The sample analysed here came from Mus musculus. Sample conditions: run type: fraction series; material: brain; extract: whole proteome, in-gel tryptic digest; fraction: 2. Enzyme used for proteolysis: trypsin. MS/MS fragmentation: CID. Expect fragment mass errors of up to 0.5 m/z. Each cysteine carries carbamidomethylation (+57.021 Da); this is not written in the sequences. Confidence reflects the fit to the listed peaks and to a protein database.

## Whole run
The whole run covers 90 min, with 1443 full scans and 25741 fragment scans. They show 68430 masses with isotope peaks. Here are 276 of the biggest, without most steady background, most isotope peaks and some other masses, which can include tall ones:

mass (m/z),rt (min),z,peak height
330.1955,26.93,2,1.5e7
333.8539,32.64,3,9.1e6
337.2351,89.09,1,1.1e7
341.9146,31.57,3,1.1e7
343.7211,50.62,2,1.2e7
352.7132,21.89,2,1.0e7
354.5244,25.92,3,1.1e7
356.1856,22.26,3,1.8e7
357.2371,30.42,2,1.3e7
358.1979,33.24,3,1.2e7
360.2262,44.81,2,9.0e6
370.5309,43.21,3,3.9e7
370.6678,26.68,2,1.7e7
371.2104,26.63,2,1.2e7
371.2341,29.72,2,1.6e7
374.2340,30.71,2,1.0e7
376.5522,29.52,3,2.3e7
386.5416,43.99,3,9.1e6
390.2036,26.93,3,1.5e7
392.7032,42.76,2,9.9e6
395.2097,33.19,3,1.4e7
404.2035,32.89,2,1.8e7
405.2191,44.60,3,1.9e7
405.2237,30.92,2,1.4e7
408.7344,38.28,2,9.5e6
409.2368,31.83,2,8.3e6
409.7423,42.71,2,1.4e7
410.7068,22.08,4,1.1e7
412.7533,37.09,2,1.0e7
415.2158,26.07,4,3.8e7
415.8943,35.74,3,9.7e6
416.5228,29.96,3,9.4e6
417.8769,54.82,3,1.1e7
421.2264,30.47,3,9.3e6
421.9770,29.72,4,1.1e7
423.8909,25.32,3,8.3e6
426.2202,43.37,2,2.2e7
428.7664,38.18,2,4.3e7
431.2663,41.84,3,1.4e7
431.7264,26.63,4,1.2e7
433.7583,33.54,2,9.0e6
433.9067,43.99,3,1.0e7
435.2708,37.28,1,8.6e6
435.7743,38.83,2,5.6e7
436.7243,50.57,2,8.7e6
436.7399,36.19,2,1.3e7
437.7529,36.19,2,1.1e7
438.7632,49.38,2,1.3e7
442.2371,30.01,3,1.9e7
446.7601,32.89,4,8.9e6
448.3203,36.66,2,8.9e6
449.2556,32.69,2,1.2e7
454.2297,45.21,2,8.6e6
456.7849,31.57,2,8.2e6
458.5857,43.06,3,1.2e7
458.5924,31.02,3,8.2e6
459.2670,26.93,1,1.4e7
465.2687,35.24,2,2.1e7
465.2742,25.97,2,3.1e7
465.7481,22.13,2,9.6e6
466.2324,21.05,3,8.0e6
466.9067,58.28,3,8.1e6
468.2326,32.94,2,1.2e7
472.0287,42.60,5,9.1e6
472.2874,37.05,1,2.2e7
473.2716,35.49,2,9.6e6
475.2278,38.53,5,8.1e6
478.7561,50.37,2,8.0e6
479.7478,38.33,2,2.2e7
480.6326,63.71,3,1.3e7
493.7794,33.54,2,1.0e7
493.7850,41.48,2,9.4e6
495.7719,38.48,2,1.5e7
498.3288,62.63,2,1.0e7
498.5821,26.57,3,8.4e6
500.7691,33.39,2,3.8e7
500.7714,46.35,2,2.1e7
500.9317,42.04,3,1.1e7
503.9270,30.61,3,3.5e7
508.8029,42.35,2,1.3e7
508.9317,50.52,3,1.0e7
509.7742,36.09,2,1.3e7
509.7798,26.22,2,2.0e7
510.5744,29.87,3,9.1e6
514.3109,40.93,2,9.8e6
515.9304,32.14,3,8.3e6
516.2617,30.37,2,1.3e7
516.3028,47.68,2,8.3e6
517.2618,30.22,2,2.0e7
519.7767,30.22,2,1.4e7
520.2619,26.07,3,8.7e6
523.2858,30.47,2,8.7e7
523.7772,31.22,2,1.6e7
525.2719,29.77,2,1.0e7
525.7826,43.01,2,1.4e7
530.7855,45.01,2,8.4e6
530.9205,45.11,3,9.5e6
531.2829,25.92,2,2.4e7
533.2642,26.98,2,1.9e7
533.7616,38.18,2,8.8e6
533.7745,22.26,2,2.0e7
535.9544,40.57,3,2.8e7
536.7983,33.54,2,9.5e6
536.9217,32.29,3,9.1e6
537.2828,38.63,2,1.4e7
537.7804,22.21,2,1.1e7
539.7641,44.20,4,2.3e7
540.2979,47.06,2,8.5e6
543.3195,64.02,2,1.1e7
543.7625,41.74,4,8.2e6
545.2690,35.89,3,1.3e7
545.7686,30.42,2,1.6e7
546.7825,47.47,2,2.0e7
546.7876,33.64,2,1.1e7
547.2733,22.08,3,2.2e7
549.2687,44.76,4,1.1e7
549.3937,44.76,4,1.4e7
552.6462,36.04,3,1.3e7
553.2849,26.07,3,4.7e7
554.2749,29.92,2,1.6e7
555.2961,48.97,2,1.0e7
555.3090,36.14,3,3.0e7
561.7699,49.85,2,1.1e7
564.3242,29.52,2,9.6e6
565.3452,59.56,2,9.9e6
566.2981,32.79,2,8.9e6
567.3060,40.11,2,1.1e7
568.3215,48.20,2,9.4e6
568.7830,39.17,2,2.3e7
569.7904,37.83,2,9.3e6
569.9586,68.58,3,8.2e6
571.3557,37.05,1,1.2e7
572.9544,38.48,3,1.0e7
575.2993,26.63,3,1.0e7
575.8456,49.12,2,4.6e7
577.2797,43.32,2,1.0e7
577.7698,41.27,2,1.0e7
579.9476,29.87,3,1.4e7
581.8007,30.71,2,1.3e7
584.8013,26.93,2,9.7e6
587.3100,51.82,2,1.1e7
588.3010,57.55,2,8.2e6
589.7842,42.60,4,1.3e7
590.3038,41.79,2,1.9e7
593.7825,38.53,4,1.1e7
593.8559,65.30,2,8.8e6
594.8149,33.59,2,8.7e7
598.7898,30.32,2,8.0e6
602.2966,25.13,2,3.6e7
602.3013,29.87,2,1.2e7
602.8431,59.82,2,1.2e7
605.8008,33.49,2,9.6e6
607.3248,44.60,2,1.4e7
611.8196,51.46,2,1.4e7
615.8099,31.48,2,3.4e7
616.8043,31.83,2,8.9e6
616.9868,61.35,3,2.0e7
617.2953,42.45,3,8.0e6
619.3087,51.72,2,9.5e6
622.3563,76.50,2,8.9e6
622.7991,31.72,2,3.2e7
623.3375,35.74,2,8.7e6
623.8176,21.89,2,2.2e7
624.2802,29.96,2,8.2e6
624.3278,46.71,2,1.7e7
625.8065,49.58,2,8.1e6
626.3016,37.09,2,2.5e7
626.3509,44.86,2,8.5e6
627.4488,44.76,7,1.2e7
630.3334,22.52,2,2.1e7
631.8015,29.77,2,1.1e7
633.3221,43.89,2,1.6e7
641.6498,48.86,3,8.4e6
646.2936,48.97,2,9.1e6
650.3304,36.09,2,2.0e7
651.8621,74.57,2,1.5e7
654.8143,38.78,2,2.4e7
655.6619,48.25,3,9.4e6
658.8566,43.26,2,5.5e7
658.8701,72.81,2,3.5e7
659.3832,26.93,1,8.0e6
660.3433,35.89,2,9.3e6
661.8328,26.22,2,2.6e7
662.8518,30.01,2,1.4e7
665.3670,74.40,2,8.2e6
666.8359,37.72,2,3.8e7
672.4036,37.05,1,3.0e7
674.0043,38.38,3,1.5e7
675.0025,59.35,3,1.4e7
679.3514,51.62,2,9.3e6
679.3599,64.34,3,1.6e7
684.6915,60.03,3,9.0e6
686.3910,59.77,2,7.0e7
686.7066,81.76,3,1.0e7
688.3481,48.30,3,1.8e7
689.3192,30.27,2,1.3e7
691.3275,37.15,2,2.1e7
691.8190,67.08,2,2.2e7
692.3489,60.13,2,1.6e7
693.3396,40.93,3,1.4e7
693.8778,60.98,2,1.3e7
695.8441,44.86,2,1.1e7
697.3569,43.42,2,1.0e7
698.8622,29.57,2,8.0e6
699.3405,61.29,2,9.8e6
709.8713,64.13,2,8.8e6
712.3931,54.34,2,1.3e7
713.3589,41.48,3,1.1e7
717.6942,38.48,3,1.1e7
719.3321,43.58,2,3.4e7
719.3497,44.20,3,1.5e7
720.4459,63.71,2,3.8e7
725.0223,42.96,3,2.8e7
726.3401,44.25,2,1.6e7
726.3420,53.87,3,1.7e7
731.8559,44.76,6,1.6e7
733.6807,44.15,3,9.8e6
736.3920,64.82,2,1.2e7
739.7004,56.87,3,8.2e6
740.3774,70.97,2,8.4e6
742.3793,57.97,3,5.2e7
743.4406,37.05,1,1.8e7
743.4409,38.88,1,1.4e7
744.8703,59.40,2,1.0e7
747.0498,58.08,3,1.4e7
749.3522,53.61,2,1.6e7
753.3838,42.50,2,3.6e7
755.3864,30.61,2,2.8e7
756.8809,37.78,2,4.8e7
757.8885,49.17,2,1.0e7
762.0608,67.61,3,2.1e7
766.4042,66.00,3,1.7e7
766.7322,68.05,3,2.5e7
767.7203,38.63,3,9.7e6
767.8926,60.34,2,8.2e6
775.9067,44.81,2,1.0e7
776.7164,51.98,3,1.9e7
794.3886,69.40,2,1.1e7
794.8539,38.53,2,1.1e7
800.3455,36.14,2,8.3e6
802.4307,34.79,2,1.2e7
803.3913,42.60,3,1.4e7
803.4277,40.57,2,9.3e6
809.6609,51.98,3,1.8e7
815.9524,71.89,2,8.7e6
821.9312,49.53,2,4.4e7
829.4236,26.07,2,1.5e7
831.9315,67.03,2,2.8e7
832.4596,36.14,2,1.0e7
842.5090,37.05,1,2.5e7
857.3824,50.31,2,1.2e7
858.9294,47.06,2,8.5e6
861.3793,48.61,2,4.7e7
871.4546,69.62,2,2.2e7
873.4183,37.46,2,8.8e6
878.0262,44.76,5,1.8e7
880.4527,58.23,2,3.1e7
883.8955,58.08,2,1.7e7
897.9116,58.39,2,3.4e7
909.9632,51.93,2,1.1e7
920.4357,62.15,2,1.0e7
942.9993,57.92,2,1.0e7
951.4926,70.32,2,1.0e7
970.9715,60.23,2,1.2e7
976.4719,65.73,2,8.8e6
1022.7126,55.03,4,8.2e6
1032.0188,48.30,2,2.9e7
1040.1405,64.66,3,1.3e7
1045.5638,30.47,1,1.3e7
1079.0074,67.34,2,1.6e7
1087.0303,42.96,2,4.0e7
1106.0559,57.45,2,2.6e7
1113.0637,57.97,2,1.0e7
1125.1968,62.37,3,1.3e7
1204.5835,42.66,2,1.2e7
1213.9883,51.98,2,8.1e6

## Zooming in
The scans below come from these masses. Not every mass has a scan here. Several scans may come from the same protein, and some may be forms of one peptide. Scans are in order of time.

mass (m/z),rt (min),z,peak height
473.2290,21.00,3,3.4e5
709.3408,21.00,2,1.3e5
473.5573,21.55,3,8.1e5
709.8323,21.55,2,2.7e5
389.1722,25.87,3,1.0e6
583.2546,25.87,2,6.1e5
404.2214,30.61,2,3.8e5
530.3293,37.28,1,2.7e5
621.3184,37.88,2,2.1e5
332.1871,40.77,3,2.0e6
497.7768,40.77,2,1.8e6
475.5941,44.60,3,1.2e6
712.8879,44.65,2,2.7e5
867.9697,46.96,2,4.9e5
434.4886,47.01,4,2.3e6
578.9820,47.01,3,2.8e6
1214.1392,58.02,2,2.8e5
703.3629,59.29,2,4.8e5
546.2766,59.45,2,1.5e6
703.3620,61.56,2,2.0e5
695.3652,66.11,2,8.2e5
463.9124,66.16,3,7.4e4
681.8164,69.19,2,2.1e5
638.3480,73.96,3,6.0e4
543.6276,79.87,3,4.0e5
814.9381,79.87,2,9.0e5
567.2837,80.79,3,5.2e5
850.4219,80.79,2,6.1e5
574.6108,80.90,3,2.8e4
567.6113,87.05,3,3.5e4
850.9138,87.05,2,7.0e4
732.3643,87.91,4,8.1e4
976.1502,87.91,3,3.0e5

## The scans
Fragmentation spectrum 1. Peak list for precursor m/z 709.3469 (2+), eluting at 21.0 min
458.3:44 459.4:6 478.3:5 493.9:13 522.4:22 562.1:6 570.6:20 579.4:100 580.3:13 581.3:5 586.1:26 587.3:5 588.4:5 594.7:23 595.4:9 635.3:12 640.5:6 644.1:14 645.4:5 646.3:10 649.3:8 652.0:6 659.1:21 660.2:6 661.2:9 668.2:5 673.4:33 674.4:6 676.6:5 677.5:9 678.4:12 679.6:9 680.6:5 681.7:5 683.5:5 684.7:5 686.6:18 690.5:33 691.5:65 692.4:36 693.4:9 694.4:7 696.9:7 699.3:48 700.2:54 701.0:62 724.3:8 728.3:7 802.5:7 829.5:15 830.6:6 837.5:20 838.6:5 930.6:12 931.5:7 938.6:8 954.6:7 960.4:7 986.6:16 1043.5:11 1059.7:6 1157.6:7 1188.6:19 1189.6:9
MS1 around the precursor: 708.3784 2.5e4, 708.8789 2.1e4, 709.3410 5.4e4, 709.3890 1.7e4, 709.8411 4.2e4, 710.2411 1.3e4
Annotation: {"458.3": "y(4)", "673.4": "y(6)", "802.5": "y(7)", "986.6": "y(9)", "493.9": "y(9) 2+", "1043.5": "y(10)", "522.4": "y(10) 2+", "1157.6": "y(11)", "579.4": "y(11) 2+", "644.1": "y(12) 2+", "960.4": "b(9)", "728.3": "b(7)-NH3", "700.2": "prec-H2O 2+", "459.4": "y(4) 13C", "674.4": "y(6) 13C"}
Putative peptide: MENGPSESKPVSR (fairly confident, 90%)
Source protein: DmX-like protein 2 (Dmxl2, Q8BPN8)

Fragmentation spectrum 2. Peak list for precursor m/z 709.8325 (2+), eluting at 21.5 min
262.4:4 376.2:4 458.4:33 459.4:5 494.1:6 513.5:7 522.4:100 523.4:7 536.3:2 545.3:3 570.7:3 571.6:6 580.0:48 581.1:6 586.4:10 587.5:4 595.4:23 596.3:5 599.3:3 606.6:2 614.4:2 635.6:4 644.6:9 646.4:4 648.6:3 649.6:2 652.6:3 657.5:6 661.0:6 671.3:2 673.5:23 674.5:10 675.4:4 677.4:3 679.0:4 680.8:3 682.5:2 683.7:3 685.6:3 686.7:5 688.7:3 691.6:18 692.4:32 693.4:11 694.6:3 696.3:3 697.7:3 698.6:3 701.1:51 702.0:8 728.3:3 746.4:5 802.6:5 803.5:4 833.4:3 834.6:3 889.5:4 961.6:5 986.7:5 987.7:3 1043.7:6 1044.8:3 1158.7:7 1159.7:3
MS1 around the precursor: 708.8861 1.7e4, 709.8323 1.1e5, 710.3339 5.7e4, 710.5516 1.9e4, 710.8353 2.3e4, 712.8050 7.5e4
Against scan 1, this peptide measures about 0.97 Da heavier. Recurring here: that scan's y(4), y(6), y(7), y(9), y(10) and y(10) 2+.
Annotation: {"262.4": "y(2)", "458.4": "y(4)", "586.4": "y(5)", "673.5": "y(6)", "802.6": "y(7)", "889.5": "y(8)", "986.7": "y(9)", "1043.7": "y(10)", "522.4": "y(10) 2+", "1158.7": "y(11)", "580.0": "y(11) 2+", "644.6": "y(12) 2+", "376.2": "b(3)", "746.4": "b(7)", "833.4": "b(8)", "961.6": "b(9)", "599.3": "b(6)-H2O", "728.3": "b(7)-H2O", "701.1": "prec-H2O 2+", "459.4": "y(4) 13C", "587.5": "y(5) 13C", "674.5": "y(6) 13C", "987.7": "y(9) 13C", "1044.8": "y(10) 13C", "1159.7": "y(11) 13C"}
Putative peptide: MEN[+0.9840]GPSESKPVSR (confident, 99%)
Source protein: DmX-like protein 2 (Dmxl2, Q8BPN8)

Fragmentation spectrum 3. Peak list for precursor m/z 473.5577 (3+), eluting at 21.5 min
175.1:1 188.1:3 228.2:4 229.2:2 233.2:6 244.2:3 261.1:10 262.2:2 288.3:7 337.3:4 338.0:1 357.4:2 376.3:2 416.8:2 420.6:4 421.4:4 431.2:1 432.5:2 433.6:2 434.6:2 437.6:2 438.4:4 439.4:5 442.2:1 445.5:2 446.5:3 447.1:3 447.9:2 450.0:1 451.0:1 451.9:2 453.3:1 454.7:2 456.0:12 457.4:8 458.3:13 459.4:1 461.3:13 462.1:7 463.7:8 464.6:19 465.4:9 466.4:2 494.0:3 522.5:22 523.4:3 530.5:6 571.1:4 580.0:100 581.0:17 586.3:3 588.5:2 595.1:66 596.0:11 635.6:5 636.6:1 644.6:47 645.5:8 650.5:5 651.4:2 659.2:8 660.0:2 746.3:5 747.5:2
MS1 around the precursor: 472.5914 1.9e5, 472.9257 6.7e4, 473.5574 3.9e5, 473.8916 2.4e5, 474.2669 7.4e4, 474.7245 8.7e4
Same neutral mass as scan 2, at another charge and at about the same time. Recurring here: scan 2's b(7), y(4), y(5), y(10) 2+, y(11) 2+ and y(12) 2+.
Annotation: {"458.3": "y(4)", "586.3": "y(5)", "337.3": "y(6) 2+", "494.0": "y(9) 2+", "522.5": "y(10) 2+", "580.0": "y(11) 2+", "644.6": "y(12) 2+", "261.1": "b(2)", "746.3": "b(7)", "233.2": "a(2)", "459.4": "y(4) 13C", "747.5": "b(7) 13C"}
Putative peptide: MEN[+0.9840]GPSESKPVSR (fairly confident, 95%)
Source protein: DmX-like protein 2 (Dmxl2, Q8BPN8)

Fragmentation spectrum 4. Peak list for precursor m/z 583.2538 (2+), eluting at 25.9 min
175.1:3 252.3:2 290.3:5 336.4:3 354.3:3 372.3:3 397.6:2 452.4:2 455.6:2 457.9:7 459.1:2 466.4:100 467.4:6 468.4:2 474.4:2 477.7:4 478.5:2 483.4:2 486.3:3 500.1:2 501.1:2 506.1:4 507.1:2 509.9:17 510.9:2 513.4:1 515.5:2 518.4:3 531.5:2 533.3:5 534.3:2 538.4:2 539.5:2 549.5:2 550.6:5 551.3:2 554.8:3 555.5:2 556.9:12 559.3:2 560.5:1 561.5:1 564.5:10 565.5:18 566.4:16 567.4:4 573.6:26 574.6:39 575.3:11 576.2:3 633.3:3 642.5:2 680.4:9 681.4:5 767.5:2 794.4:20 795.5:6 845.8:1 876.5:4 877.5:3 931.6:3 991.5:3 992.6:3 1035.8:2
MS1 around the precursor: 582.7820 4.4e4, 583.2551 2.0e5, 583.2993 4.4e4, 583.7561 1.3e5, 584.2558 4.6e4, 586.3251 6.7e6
Annotation: {"175.1": "y(1)", "290.3": "y(2)", "533.3": "y(4)", "680.4": "y(5)", "794.4": "y(6)", "931.6": "y(7)", "466.4": "y(7) 2+", "509.9": "y(8) 2+", "372.3": "b(3)", "486.3": "b(4)", "633.3": "b(5)", "876.5": "b(7)", "991.5": "b(8)", "354.3": "b(3)-H2O", "574.6": "prec-H2O 2+", "534.3": "y(4) 13C", "681.4": "y(5) 13C", "795.5": "y(6) 13C", "877.5": "b(7) 13C"}
Putative peptide: FSHNFNEDR (confident, 99%)
Source protein: DmX-like protein 2 (Dmxl2, Q8BPN8)

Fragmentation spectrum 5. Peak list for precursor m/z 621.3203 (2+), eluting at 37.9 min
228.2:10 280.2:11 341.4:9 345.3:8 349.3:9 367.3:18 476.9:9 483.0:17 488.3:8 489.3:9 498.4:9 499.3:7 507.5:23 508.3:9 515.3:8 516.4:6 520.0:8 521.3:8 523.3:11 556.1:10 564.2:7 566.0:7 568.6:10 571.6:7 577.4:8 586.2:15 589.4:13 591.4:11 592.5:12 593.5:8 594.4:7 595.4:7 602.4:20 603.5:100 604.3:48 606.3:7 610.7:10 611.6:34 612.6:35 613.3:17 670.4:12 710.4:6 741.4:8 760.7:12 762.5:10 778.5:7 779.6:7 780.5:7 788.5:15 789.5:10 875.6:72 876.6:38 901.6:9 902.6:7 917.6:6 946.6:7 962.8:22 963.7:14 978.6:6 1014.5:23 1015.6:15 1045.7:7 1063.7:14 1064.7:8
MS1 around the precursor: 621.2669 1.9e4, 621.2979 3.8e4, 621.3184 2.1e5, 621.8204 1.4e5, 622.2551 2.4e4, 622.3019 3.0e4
Annotation: {"280.2": "y(2)", "367.3": "y(3)", "523.3": "y(5)", "788.5": "y(7)", "901.6": "y(8)", "1014.5": "y(9)", "228.2": "b(2)", "341.4": "b(3)", "591.4": "b(5)", "875.6": "b(8)", "962.8": "b(9)", "1063.7": "b(10)", "1045.7": "b(10)-H2O", "612.6": "prec-H2O 2+", "876.6": "b(8) 13C", "902.6": "y(8) 13C", "963.7": "b(9) 13C", "1015.6": "y(9) 13C", "1064.7": "b(10) 13C"}
Putative peptide: VQLLHQGVSTC (confident, 99%)
Source protein: DmX-like protein 2 (Dmxl2, Q8BPN8)

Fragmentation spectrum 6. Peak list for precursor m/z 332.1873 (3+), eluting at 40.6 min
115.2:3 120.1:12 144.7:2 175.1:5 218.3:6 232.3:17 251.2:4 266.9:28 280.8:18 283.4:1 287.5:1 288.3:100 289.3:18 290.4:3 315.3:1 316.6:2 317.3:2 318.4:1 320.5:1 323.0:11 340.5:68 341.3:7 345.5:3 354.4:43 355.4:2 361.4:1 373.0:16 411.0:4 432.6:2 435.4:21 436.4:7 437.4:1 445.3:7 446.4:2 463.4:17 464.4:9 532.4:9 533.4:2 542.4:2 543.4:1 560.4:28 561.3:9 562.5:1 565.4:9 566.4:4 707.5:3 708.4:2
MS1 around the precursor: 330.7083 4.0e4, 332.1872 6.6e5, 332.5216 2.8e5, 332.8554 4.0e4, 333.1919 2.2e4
Annotation: {"175.1": "y(1)", "288.3": "y(2)", "435.4": "y(3)", "218.3": "y(3) 2+", "532.4": "y(4)", "266.9": "y(4) 2+", "373.0": "y(6) 2+", "251.2": "b(2)", "463.4": "b(4)", "232.3": "b(4) 2+", "560.4": "b(5)", "280.8": "b(5) 2+", "707.5": "b(6)", "354.4": "b(6) 2+", "411.0": "b(7) 2+", "445.3": "b(4)-H2O", "542.4": "b(5)-H2O", "120.1": "Imm-F", "436.4": "y(3) 13C", "446.4": "b(4)-H2O 13C", "533.4": "y(4) 13C", "561.3": "b(5) 13C", "708.4": "b(6) 13C"}
Putative peptide: LHPDPFLR (confident, 99%)
Source protein: DmX-like protein 2 (Dmxl2, Q8BPN8)

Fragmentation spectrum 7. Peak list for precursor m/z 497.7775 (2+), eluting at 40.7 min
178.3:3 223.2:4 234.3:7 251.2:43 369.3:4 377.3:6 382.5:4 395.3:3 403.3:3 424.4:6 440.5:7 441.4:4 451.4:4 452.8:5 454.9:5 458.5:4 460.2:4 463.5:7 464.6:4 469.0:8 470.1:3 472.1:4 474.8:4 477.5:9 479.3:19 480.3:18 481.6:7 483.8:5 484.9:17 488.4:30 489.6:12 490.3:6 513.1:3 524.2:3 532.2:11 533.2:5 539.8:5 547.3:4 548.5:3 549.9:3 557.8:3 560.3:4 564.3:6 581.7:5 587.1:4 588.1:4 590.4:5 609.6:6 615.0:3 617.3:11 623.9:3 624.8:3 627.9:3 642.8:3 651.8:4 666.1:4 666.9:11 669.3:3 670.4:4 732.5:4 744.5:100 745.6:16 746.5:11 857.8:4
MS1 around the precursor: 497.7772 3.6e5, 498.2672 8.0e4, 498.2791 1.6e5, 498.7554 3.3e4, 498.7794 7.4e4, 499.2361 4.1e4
Same neutral mass as scan 6, at another charge and at about the same time. Recurring here: scan 6's b(2), b(5) and y(4).
Annotation: {"532.2": "y(4)", "744.5": "y(6)", "251.2": "b(2)", "560.3": "b(5)", "223.2": "a(2)", "533.2": "y(4) 13C", "745.6": "y(6) 13C"}
Putative peptide: LHPDPFLR (fairly confident, 85%); or anything else (doubtful, 15%)
Source protein: DmX-like protein 2 (Dmxl2, Q8BPN8)

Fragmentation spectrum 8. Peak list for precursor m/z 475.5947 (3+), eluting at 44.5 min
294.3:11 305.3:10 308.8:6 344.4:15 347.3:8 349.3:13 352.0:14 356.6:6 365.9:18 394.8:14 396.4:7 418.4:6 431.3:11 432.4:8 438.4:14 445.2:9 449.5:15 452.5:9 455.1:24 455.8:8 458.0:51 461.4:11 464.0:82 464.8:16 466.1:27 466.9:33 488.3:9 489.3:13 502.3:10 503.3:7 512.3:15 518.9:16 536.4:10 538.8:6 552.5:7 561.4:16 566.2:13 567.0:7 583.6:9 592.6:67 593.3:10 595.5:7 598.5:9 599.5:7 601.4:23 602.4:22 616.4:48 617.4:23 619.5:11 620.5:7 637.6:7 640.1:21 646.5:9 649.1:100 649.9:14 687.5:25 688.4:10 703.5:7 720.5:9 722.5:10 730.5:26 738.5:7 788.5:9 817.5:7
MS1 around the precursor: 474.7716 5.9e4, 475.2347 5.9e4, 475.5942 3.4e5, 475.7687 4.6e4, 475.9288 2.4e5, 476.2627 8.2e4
Annotation: {"294.3": "y(2)", "431.3": "y(3)", "502.3": "y(4)", "616.4": "y(5)", "308.8": "y(5) 2+", "344.4": "y(6) 2+", "788.5": "y(7)", "394.8": "y(7) 2+", "445.2": "y(8) 2+", "518.9": "y(9) 2+", "592.6": "y(10) 2+", "649.1": "y(11) 2+", "536.4": "b(4)", "637.6": "b(5)", "738.5": "b(6)", "566.2": "b(10) 2+", "640.1": "b(11) 2+ or y(11)-H2O 2+", "617.4": "y(5) 13C"}
Putative peptide: KLFFTTANAHFK (confident, 99%)
Source protein: DmX-like protein 2 (Dmxl2, Q8BPN8)

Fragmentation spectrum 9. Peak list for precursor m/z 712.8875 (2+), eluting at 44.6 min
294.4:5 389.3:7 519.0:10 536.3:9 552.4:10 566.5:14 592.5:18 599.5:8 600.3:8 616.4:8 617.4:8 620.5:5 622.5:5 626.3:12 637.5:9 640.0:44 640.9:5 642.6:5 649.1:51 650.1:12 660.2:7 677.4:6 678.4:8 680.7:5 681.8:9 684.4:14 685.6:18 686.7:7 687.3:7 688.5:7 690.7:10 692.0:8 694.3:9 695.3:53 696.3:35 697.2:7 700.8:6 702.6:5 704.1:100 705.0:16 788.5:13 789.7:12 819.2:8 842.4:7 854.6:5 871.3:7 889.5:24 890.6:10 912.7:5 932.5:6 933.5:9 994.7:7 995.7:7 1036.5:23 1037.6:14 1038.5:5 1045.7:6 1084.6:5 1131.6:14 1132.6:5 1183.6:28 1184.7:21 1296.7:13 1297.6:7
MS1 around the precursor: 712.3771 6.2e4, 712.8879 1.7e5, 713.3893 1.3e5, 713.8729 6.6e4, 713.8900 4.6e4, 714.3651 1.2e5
Same neutral mass as scan 8, in a different charge state and at about the same time. Shared peaks include scan 8's b(4), b(5), b(10) 2+, y(5), y(7), y(9) 2+, y(10) 2+ and y(11) 2+.
Annotation: {"616.4": "y(5)", "687.3": "y(6)", "788.5": "y(7)", "889.5": "y(8)", "1036.5": "y(9)", "519.0": "y(9) 2+", "1183.6": "y(10)", "592.5": "y(10) 2+", "1296.7": "y(11)", "649.1": "y(11) 2+", "389.3": "b(3)", "536.3": "b(4)", "637.5": "b(5)", "994.7": "b(9)", "1131.6": "b(10)", "566.5": "b(10) 2+", "640.0": "b(11) 2+ or y(11)-H2O 2+", "704.1": "prec-H2O 2+", "890.6": "y(8) 13C", "1037.6": "y(9) 13C", "1132.6": "b(10) 13C", "1184.7": "y(10) 13C", "1297.6": "y(11) 13C"}
Putative peptide: KLFFTTANAHFK (confident, 99%)
Source protein: DmX-like protein 2 (Dmxl2, Q8BPN8)

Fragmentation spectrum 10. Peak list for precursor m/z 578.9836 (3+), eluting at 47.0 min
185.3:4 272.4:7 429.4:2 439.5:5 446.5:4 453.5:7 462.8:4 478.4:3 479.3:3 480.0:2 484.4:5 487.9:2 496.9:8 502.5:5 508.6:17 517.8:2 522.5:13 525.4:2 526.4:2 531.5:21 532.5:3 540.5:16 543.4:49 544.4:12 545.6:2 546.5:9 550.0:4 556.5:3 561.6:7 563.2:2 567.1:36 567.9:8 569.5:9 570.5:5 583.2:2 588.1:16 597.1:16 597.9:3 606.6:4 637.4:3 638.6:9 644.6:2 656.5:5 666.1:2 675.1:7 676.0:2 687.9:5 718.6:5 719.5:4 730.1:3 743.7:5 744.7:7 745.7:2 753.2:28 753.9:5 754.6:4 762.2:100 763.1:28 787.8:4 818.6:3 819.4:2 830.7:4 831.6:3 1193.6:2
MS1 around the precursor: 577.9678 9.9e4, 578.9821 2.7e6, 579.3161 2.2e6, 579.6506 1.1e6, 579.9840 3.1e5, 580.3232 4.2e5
Annotation: {"543.4": "y(5)", "656.5": "y(6)", "484.4": "y(9) 2+", "550.0": "y(10) 2+", "606.6": "y(11) 2+", "675.1": "y(12) 2+", "718.6": "y(13) 2+", "762.2": "y(14) 2+", "508.6": "y(14) 3+", "818.6": "y(15) 2+", "637.4": "b(6)", "496.9": "b(9) 2+", "540.5": "b(10) 2+", "597.1": "b(11) 2+", "638.6": "y(6)-H2O", "531.5": "b(10)-H2O 2+", "588.1": "b(11)-H2O 2+", "753.2": "y(14)-H2O 2+ or y(14)-NH3 2+", "544.4": "y(5) 13C"}
Putative peptide: VLSSHLMHSSLPGLTR (confident, 99%)
Source protein: DmX-like protein 2 (Dmxl2, Q8BPN8)

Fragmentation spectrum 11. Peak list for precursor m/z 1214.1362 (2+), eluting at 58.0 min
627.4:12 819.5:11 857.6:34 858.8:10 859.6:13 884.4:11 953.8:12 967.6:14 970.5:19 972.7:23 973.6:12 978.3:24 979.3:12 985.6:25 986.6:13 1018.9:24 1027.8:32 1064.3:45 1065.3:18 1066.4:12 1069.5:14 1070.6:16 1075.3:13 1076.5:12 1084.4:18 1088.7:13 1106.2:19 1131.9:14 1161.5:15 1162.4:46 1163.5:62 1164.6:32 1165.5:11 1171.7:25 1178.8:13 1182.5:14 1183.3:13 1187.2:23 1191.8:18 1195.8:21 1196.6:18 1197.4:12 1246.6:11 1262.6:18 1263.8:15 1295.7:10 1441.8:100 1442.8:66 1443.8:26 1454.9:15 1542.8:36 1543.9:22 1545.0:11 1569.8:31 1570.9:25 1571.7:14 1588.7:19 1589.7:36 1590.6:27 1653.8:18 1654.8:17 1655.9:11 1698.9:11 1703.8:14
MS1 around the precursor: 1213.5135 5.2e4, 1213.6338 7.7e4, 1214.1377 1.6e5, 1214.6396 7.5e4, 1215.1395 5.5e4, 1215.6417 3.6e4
Annotation: {"857.6": "y(7)", "972.7": "y(8)", "1441.8": "y(12)", "1542.8": "y(13)", "1064.3": "y(18) 2+", "627.4": "b(6)", "884.4": "b(8)", "985.6": "b(9)", "1454.9": "b(13)", "1569.8": "b(14)", "1698.9": "b(15)", "1027.8": "b(18) 2+", "1070.6": "y(9)-NH3", "967.6": "b(9)-H2O", "858.8": "y(7) 13C", "973.6": "y(8) 13C", "986.6": "b(9) 13C", "1442.8": "y(12) 13C", "1543.9": "y(13) 13C", "1570.9": "b(14) 13C"}
Putative peptide: ALDTLLEQTPKEDDEQQVIIK as its M+1 isotope (tentative, 55%); or ALDTLLEQTPKEDDEQQ[+0.9840]VIIK (doubtful, 20%); or ALDTLLEQTPKEDDEQ[+0.9840]QVIIK (doubtful, 15%)
Source protein: DmX-like protein 2 (Dmxl2, Q8BPN8)

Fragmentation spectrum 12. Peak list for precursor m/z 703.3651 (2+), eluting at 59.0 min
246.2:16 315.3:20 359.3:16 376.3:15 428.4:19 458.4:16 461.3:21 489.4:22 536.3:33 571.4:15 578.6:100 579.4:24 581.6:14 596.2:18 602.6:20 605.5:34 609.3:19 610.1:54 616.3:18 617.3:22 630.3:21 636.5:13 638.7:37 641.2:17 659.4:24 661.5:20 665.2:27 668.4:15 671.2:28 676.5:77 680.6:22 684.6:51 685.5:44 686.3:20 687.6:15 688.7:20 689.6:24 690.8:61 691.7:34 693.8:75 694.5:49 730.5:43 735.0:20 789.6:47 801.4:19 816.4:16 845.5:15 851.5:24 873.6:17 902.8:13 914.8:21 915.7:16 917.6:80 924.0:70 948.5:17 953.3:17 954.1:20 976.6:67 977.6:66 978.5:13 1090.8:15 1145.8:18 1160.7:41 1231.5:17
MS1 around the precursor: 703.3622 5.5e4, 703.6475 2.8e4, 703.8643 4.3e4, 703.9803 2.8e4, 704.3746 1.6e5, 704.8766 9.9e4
Annotation: {"246.2": "y(2)", "359.3": "y(3)", "458.4": "y(4)", "605.5": "y(5)", "676.5": "y(6)", "789.6": "y(7)", "917.6": "y(8)", "1145.8": "y(10)", "376.3": "b(3)", "489.4": "b(4)", "617.3": "b(5)", "730.5": "b(6)", "801.4": "b(7)", "948.5": "b(8)", "1160.7": "b(10)", "659.4": "y(6)-NH3", "461.3": "a(4)", "694.5": "prec-H2O 2+"}
Putative peptide: MEDIQLAM[+15.9949]VIAR (confident, 99%)
Source protein: DmX-like protein 2 (Dmxl2, Q8BPN8)

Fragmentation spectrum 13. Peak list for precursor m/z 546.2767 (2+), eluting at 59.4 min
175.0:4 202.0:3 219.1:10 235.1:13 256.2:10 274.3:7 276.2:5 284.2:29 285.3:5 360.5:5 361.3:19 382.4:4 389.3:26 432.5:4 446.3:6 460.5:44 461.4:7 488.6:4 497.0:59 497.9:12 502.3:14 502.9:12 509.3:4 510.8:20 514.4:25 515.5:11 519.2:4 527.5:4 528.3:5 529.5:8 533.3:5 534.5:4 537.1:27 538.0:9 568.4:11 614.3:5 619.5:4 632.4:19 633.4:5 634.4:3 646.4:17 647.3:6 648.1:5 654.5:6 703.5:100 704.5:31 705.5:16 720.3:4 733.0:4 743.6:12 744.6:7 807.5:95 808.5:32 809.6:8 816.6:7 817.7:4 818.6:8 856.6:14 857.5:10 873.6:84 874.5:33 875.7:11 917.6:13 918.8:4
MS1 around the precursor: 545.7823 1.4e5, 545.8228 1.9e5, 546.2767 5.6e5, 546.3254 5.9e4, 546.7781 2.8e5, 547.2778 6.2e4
Annotation: {"274.3": "y(2)", "460.5": "y(3)", "646.4": "y(4)", "703.5": "y(5)", "816.6": "y(6)", "873.6": "y(7)", "219.1": "b(2)", "276.2": "b(3)", "389.3": "b(4)", "446.3": "b(5)", "632.4": "b(6)", "818.6": "b(7)", "917.6": "b(8)", "256.2": "y(2)-H2O", "856.6": "y(7)-NH3", "614.3": "b(6)-H2O", "361.3": "a(4)", "461.4": "y(3) 13C", "633.4": "b(6) 13C", "647.3": "y(4) 13C", "704.5": "y(5) 13C", "817.7": "y(6) 13C", "857.5": "y(7)-NH3 13C", "874.5": "y(7) 13C", "918.8": "b(8) 13C"}
Putative peptide: AM[+15.9949]GIGWWVR (confident, 99%)
Source protein: DmX-like protein 2 (Dmxl2, Q8BPN8)

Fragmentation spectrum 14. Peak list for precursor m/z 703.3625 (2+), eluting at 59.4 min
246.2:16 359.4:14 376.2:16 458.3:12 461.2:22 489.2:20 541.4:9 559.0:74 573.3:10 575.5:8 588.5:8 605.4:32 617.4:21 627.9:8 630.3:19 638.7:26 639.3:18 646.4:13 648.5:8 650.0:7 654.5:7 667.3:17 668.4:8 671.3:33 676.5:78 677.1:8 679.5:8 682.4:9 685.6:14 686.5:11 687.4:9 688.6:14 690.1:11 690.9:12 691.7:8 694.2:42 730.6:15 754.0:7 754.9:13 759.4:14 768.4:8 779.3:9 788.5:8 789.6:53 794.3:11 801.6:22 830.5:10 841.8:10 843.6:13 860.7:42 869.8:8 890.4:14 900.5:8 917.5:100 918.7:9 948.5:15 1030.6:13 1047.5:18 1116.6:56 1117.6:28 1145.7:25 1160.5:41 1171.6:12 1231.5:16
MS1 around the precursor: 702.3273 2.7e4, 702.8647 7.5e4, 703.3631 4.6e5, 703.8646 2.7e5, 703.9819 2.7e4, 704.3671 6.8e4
The same precursor as scan 12 and at about the same time. The peaks in common include that scan's y(2), y(3), y(4), y(5), y(6), y(7), y(8) and y(10).
Annotation: {"246.2": "y(2)", "359.4": "y(3)", "458.3": "y(4)", "605.4": "y(5)", "676.5": "y(6)", "789.6": "y(7)", "917.5": "y(8)", "1030.6": "y(9)", "1145.7": "y(10)", "573.3": "y(10) 2+", "376.2": "b(3)", "489.2": "b(4)", "617.4": "b(5)", "730.6": "b(6)", "801.6": "b(7)", "948.5": "b(8)", "1047.5": "b(9)", "1160.5": "b(10)", "900.5": "y(8)-NH3", "461.2": "a(4)", "694.2": "prec-H2O 2+", "918.7": "y(8) 13C"}
Putative peptide: MEDIQLAM[+15.9949]VIAR (confident, 99%)
Source protein: DmX-like protein 2 (Dmxl2, Q8BPN8)

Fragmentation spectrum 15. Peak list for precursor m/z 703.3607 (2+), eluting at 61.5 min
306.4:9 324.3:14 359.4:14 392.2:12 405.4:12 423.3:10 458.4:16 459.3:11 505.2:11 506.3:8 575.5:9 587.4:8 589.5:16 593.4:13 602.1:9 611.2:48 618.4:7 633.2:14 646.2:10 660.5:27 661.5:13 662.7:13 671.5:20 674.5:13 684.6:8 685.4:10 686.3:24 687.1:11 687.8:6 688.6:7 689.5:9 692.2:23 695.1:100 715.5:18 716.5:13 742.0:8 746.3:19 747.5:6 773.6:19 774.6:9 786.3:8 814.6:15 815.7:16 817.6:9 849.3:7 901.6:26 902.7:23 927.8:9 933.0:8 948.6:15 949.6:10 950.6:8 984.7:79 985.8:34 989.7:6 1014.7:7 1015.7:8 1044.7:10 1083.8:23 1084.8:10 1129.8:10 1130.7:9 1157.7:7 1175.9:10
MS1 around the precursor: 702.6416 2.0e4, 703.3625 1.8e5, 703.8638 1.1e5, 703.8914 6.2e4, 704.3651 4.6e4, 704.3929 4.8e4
The same precursor as scan 14, but 2 min later. A modification may sit on another residue here, which would move the fragments between the two sites. Shared peaks include scan 14's b(8), y(3) and y(4).
Annotation: {"359.4": "y(3)", "458.4": "y(4)", "589.5": "y(5)", "660.5": "y(6)", "773.6": "y(7)", "901.6": "y(8)", "1014.7": "y(9)", "1129.8": "y(10)", "392.2": "b(3)", "505.2": "b(4)", "633.2": "b(5)", "746.3": "b(6)", "817.6": "b(7)", "948.6": "b(8)", "661.5": "y(6) 13C", "774.6": "y(7) 13C", "949.6": "b(8) 13C"}
Putative peptide: M[+15.9949]EDIQLAMVIAR (confident, 99%)
Source protein: DmX-like protein 2 (Dmxl2, Q8BPN8)

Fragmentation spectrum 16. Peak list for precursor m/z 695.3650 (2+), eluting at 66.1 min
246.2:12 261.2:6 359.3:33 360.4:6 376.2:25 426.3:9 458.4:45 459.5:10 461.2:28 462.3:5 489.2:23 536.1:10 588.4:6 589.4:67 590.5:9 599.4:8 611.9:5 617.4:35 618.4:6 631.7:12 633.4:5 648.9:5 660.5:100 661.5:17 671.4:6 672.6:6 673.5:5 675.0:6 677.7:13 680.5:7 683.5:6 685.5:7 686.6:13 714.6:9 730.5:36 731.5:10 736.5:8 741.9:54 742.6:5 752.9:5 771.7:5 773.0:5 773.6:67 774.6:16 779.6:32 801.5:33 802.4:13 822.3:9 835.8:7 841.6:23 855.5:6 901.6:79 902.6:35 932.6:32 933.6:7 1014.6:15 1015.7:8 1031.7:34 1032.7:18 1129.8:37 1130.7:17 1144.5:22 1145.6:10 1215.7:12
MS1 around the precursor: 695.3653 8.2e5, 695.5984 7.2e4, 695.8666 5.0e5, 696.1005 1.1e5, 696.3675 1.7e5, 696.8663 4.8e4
Compared with scan 15, this peptide measures about 15.99 Da lighter. The peaks in common include that scan's y(3), y(4), y(5), y(6), y(7), y(8), y(9) and y(10). Shifted by that mass: that scan's b(3) to 376.2, b(4) to 489.2, b(5) to 617.4, b(6) to 730.5, b(7) to 801.5.
Annotation: {"246.2": "y(2)", "359.3": "y(3)", "458.4": "y(4)", "589.4": "y(5)", "660.5": "y(6)", "773.6": "y(7)", "901.6": "y(8)", "1014.6": "y(9)", "1129.8": "y(10)", "261.2": "b(2)", "376.2": "b(3)", "489.2": "b(4)", "617.4": "b(5)", "730.5": "b(6)", "801.5": "b(7)", "932.6": "b(8)", "1031.7": "b(9)", "1215.7": "b(11)", "599.4": "b(5)-H2O", "461.2": "a(4)", "686.6": "prec-H2O 2+", "360.4": "y(3) 13C", "459.5": "y(4) 13C", "590.5": "y(5) 13C", "618.4": "b(5) 13C", "661.5": "y(6) 13C", "731.5": "b(6) 13C", "774.6": "y(7) 13C", "802.4": "b(7) 13C", "902.6": "y(8) 13C", "933.6": "b(8) 13C", "1015.7": "y(9) 13C", "1032.7": "b(9) 13C", "1130.7": "y(10) 13C"}
Putative peptide: MEDIQLAMVIAR (confident, 99%)
Source protein: DmX-like protein 2 (Dmxl2, Q8BPN8)

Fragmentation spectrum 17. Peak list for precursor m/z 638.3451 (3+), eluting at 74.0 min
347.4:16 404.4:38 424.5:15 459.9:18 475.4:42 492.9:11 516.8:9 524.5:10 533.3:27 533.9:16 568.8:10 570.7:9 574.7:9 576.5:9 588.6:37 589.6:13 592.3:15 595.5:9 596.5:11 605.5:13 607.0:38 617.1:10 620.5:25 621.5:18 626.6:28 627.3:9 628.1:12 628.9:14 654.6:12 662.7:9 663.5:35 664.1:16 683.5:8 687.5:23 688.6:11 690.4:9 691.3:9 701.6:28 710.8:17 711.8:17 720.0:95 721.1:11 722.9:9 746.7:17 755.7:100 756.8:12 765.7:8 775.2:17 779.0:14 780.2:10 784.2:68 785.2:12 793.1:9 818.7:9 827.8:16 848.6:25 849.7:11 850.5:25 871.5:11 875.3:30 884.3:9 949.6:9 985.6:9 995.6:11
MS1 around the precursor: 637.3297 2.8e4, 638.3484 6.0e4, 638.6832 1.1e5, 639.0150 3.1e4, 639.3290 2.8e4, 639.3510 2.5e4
Annotation: {"347.4": "y(3)", "404.4": "y(4)", "475.4": "y(5)", "588.6": "y(6)", "701.6": "y(7)", "848.6": "y(8)", "424.5": "b(7) 2+", "459.9": "b(8) 2+", "607.0": "b(10) 2+", "663.5": "b(11) 2+", "720.0": "b(12) 2+", "755.7": "b(13) 2+", "784.2": "b(14) 2+", "827.8": "b(15) 2+", "884.3": "b(16) 2+ or y(16)-H2O 2+", "589.6": "y(6) 13C", "849.7": "y(8) 13C"}
Putative peptide: QRFEQSAAFFLLAGSLK (confident, 99%)
Source protein: DmX-like protein 2 (Dmxl2, Q8BPN8)

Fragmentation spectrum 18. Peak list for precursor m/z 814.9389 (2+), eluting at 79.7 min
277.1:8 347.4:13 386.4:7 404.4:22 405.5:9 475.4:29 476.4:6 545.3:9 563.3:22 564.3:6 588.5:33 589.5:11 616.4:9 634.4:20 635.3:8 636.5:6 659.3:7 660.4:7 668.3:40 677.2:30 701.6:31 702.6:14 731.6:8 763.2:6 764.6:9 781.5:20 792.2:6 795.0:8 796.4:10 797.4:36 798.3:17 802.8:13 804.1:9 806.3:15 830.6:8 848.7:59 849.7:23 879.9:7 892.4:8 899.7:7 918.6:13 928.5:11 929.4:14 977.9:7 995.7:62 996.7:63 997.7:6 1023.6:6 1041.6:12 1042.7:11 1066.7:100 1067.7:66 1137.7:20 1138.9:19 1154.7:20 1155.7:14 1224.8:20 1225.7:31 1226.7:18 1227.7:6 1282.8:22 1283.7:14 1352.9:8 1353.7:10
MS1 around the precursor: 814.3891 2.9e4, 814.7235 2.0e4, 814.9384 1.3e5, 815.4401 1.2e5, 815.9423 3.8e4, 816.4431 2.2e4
Against scan 17, this peptide measures about 284.15 Da lighter. Recurring here: scan 17's y(3), y(4), y(5), y(6), y(7) and y(8).
Annotation: {"347.4": "y(3)", "404.4": "y(4)", "475.4": "y(5)", "588.5": "y(6)", "701.6": "y(7)", "848.7": "y(8)", "995.7": "y(9)", "1066.7": "y(10)", "1137.7": "y(11)", "1224.8": "y(12)", "1352.9": "y(13)", "677.2": "y(13) 2+", "277.1": "b(2)", "563.3": "b(5)", "634.4": "b(6)", "781.5": "b(7)", "928.5": "b(8)", "1041.6": "b(9)", "1154.7": "b(10)", "1225.7": "b(11)", "1282.8": "b(12)", "386.4": "y(4)-H2O", "830.6": "y(8)-H2O", "545.3": "b(5)-H2O", "616.4": "b(6)-H2O", "1023.6": "b(9)-H2O", "806.3": "prec-H2O 2+", "476.4": "y(5) 13C", "564.3": "b(5) 13C", "589.5": "y(6) 13C", "635.3": "b(6) 13C", "702.6": "y(7) 13C", "849.7": "y(8) 13C", "1067.7": "y(10) 13C", "1155.7": "b(10) 13C", "1226.7": "b(11) 13C", "1283.7": "b(12) 13C"}
Putative peptide: FEQSAAFFLLAGSLK (confident, 99%)
Source protein: DmX-like protein 2 (Dmxl2, Q8BPN8)

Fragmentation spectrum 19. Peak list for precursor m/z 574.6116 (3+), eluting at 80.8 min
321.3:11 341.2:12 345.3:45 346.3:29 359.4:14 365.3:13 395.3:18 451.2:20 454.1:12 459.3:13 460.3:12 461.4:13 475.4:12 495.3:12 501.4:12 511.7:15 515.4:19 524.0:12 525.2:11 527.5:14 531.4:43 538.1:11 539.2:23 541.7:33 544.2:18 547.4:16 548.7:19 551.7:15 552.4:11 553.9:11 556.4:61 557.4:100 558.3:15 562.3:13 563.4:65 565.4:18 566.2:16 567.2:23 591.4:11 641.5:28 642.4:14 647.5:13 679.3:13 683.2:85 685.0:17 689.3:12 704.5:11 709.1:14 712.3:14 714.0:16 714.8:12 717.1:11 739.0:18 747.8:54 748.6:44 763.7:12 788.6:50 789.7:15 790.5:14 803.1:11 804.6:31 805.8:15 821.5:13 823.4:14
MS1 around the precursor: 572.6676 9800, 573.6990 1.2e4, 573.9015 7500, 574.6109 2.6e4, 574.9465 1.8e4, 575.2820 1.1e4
Annotation: {"365.3": "y(3)", "641.5": "y(5)", "647.5": "y(11) 2+", "683.2": "y(12) 2+", "747.8": "y(13) 2+", "804.6": "y(14) 2+", "541.7": "b(10) 2+", "679.3": "b(6) or b(12) 2+", "788.6": "b(14) 2+ or y(6)", "642.4": "y(5) 13C"}
Putative peptide: NNEALDAALFYLSMK and a sodium ion in place of a proton (+21.982 Da), position not fixed by the fragments (fairly confident, 90%)
Source protein: DmX-like protein 2 (Dmxl2, Q8BPN8)

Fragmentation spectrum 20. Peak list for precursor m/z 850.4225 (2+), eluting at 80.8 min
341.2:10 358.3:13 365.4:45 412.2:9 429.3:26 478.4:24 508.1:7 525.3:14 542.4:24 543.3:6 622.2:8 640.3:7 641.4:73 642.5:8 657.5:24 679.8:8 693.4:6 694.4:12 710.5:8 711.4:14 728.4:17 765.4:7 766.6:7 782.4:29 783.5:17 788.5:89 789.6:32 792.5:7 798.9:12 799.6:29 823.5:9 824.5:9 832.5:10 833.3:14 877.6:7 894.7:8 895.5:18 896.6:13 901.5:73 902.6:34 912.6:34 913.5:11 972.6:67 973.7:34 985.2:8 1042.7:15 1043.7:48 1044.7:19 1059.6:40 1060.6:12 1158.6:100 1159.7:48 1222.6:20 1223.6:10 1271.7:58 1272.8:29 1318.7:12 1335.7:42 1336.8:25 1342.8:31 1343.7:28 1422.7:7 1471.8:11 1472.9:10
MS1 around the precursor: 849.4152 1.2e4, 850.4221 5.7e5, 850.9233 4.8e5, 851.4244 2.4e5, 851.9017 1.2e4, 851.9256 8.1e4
Annotation: {"365.4": "y(3)", "478.4": "y(4)", "641.4": "y(5)", "788.5": "y(6)", "901.5": "y(7)", "972.6": "y(8)", "1043.7": "y(9)", "1158.6": "y(10)", "1271.7": "y(11)", "1342.8": "y(12)", "1471.8": "y(13)", "358.3": "b(3)", "429.3": "b(4)", "542.4": "b(5)", "657.5": "b(6)", "728.4": "b(7)", "912.6": "b(9)", "1059.6": "b(10)", "1222.6": "b(11)", "1335.7": "b(12)", "1422.7": "b(13)", "341.2": "b(3)-NH3", "412.2": "b(4)-NH3", "525.3": "b(5)-NH3", "640.3": "b(6)-NH3", "710.5": "b(7)-H2O", "711.4": "b(7)-NH3", "782.4": "b(8)-NH3", "895.5": "b(9)-NH3", "1318.7": "b(12)-NH3", "543.3": "b(5) 13C", "642.5": "y(5) 13C", "783.5": "b(8)-NH3 13C", "789.6": "y(6) 13C", "896.6": "b(9)-NH3 13C", "902.6": "y(7) 13C", "913.5": "b(9) 13C", "973.7": "y(8) 13C", "1044.7": "y(9) 13C", "1060.6": "b(10) 13C", "1159.7": "y(10) 13C", "1223.6": "b(11) 13C", "1272.8": "y(11) 13C", "1336.8": "b(12) 13C", "1343.7": "y(12) 13C", "1472.9": "y(13) 13C"}
Putative peptide: NNEALDAALFYLSMK (confident, 99%)
Source protein: DmX-like protein 2 (Dmxl2, Q8BPN8)

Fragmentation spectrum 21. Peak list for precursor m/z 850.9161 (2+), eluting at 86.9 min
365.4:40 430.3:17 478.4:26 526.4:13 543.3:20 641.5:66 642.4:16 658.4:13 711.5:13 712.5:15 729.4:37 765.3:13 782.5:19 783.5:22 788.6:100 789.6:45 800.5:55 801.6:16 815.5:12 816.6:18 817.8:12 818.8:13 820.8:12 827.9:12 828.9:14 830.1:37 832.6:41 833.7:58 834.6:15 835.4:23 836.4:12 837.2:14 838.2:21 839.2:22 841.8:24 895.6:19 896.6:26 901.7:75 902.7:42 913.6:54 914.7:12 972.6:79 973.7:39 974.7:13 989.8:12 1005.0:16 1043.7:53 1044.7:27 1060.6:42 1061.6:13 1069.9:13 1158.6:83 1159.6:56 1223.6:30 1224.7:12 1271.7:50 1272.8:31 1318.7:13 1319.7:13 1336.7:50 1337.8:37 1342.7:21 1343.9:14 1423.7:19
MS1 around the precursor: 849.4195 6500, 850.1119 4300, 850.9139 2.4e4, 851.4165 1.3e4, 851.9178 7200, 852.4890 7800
Relative to scan 20, this peptide measures about 0.99 Da heavier. Recurring here: that scan's y(5), y(6), y(7), y(8), y(9), y(10), y(11) and y(12).
Annotation: {"365.4": "y(3)", "478.4": "y(4)", "641.5": "y(5)", "788.6": "y(6)", "901.7": "y(7)", "972.6": "y(8)", "1043.7": "y(9)", "1158.6": "y(10)", "1271.7": "y(11)", "1342.7": "y(12)", "430.3": "b(4)", "543.3": "b(5)", "658.4": "b(6)", "729.4": "b(7)", "800.5": "b(8)", "913.6": "b(9)", "1060.6": "b(10)", "1223.6": "b(11)", "1336.7": "b(12)", "1423.7": "b(13)", "526.4": "b(5)-NH3", "711.5": "b(7)-H2O", "782.5": "b(8)-H2O", "895.6": "b(9)-H2O", "896.6": "b(9)-NH3", "1318.7": "b(12)-H2O", "1319.7": "b(12)-NH3", "642.4": "y(5) 13C", "789.6": "y(6) 13C", "801.6": "b(8) 13C", "902.7": "y(7) 13C", "914.7": "b(9) 13C", "973.7": "y(8) 13C", "1044.7": "y(9) 13C", "1061.6": "b(10) 13C", "1159.6": "y(10) 13C", "1224.7": "b(11) 13C", "1272.8": "y(11) 13C", "1337.8": "b(12) 13C", "1343.9": "y(12) 13C"}
Putative peptide: N[+0.9840]NEALDAALFYLSMK (leaning, 75%); or NN[+0.9840]EALDAALFYLSMK (doubtful, 25%)
Source protein: DmX-like protein 2 (Dmxl2, Q8BPN8)

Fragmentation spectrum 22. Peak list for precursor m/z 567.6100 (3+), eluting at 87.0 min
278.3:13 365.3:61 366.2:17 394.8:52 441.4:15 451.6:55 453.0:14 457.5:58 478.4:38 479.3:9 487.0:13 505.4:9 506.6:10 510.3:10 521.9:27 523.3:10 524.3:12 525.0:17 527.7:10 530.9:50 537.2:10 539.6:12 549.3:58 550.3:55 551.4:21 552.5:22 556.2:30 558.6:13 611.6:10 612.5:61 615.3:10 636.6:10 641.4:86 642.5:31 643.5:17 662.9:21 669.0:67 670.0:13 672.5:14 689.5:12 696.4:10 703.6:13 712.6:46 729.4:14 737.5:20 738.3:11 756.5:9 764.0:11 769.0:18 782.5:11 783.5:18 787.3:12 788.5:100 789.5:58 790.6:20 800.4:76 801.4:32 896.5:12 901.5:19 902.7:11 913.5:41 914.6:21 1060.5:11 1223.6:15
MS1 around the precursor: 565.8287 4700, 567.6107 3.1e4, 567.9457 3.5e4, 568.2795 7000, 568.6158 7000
Compared with scan 20, the neutral mass is about 0.98 Da heavier. Recurring here: that scan's y(3), y(4), y(5), y(6) and y(7).
Annotation: {"278.3": "y(2)", "365.3": "y(3)", "478.4": "y(4)", "641.4": "y(5)", "788.5": "y(6)", "394.8": "y(6) 2+", "901.5": "y(7)", "451.6": "y(7) 2+", "487.0": "y(8) 2+", "636.6": "y(11) 2+", "729.4": "b(7)", "800.4": "b(8)", "913.5": "b(9)", "457.5": "b(9) 2+", "1060.5": "b(10)", "530.9": "b(10) 2+", "1223.6": "b(11)", "612.5": "b(11) 2+", "669.0": "b(12) 2+", "712.6": "b(13) 2+", "662.9": "y(12)-H2O 2+", "703.6": "b(13)-H2O 2+", "769.0": "b(14)-H2O 2+", "366.2": "y(3) 13C", "479.3": "y(4) 13C", "642.5": "y(5) 13C", "789.5": "y(6) 13C", "801.4": "b(8) 13C", "914.6": "b(9) 13C"}
Putative peptide: N[+0.9840]NEALDAALFYLSMK (leaning, 70%); or NN[+0.9840]EALDAALFYLSMK (doubtful, 20%)
Source protein: DmX-like protein 2 (Dmxl2, Q8BPN8)

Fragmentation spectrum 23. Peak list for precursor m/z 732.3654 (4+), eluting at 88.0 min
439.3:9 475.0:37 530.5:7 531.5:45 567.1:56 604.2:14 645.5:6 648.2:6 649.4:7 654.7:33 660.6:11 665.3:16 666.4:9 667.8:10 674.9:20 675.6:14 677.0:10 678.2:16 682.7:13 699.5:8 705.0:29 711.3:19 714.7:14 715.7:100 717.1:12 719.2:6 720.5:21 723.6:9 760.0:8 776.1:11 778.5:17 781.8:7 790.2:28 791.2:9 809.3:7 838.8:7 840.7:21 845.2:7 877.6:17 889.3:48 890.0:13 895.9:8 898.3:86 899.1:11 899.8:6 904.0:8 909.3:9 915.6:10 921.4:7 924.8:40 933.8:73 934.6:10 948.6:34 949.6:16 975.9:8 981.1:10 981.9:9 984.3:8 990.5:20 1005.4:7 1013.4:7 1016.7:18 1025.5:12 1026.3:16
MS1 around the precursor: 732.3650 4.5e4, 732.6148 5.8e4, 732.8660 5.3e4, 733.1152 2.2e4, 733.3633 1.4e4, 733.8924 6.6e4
Annotation: {"889.3": "y(7)", "790.2": "y(14) 2+", "840.7": "y(15) 2+", "898.3": "y(16) 2+", "933.8": "y(17) 2+", "1025.5": "y(19) 2+", "665.3": "b(5)", "778.5": "b(6)", "877.6": "b(7)", "948.6": "b(8)", "567.1": "b(10) 2+", "760.0": "b(14) 2+", "715.7": "b(13)-H2O 2+", "654.7": "y(11) 2+ or y(18)-H2O 3+", "666.4": "b(5) 13C", "949.6": "b(8) 13C"}
Putative peptide: LEQM[+15.9949]FLVALADTVATTSTELDENRDK (confident, 99%)
Source protein: DmX-like protein 2 (Dmxl2, Q8BPN8)

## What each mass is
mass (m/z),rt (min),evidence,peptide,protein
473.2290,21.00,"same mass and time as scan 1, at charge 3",MENGPSESKPVSR,Dmxl2
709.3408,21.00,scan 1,MENGPSESKPVSR,Dmxl2
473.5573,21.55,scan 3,MEN[+0.9840]GPSESKPVSR,Dmxl2
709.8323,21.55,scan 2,MEN[+0.9840]GPSESKPVSR,Dmxl2
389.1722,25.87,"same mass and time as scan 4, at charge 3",FSHNFNEDR,Dmxl2
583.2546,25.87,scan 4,FSHNFNEDR,Dmxl2
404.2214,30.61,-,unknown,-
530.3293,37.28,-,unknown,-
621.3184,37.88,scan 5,VQLLHQGVSTC,Dmxl2
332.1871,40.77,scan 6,LHPDPFLR,Dmxl2
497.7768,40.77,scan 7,LHPDPFLR,Dmxl2
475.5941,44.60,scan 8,KLFFTTANAHFK,Dmxl2
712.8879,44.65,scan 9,KLFFTTANAHFK,Dmxl2
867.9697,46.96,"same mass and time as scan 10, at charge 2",VLSSHLMHSSLPGLTR,Dmxl2
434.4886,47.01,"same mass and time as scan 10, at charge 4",VLSSHLMHSSLPGLTR,Dmxl2
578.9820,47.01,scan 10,VLSSHLMHSSLPGLTR,Dmxl2
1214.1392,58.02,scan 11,ALDTLLEQTPKEDDEQQVIIK as its M+1 isotope (modification uncertain),Dmxl2
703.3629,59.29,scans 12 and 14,MEDIQLAM[+15.9949]VIAR,Dmxl2
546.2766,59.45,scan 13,AM[+15.9949]GIGWWVR,Dmxl2
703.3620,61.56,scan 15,M[+15.9949]EDIQLAMVIAR,Dmxl2
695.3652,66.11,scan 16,MEDIQLAMVIAR,Dmxl2
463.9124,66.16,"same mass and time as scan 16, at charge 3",MEDIQLAMVIAR,Dmxl2
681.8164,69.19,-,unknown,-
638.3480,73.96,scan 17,QRFEQSAAFFLLAGSLK,Dmxl2
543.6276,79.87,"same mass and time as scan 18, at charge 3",FEQSAAFFLLAGSLK,Dmxl2
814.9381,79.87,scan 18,FEQSAAFFLLAGSLK,Dmxl2
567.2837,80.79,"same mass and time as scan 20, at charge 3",NNEALDAALFYLSMK,Dmxl2
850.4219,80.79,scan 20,NNEALDAALFYLSMK,Dmxl2
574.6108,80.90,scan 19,"NNEALDAALFYLSMK, carrying a sodium ion in place of a proton (+21.982 Da) at an undetermined site",Dmxl2
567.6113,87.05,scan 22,N[+0.9840]NEALDAALFYLSMK (site uncertain),Dmxl2
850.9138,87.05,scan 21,N[+0.9840]NEALDAALFYLSMK (site uncertain),Dmxl2
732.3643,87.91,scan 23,LEQM[+15.9949]FLVALADTVATTSTELDENRDK,Dmxl2
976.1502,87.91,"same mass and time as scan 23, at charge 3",LEQM[+15.9949]FLVALADTVATTSTELDENRDK,Dmxl2

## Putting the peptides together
- Scans 1, 2, 3, 4, 5, 6, 7, 8, 9, 10, 11, 12, 13, 14, 15, 16, 17, 18, 19, 20, 21, 22 and 23: 13 peptides of DmX-like protein 2 (Dmxl2, Q8BPN8). These scans cover residues 1512-1553, 1588-1598, 1631-1639, 1659-1673, 1694-1702, 1718-1734, 1744-1755, 1790-1797, 1810-1830, 1882-1893 and 1930-1942 of its 3032 residues.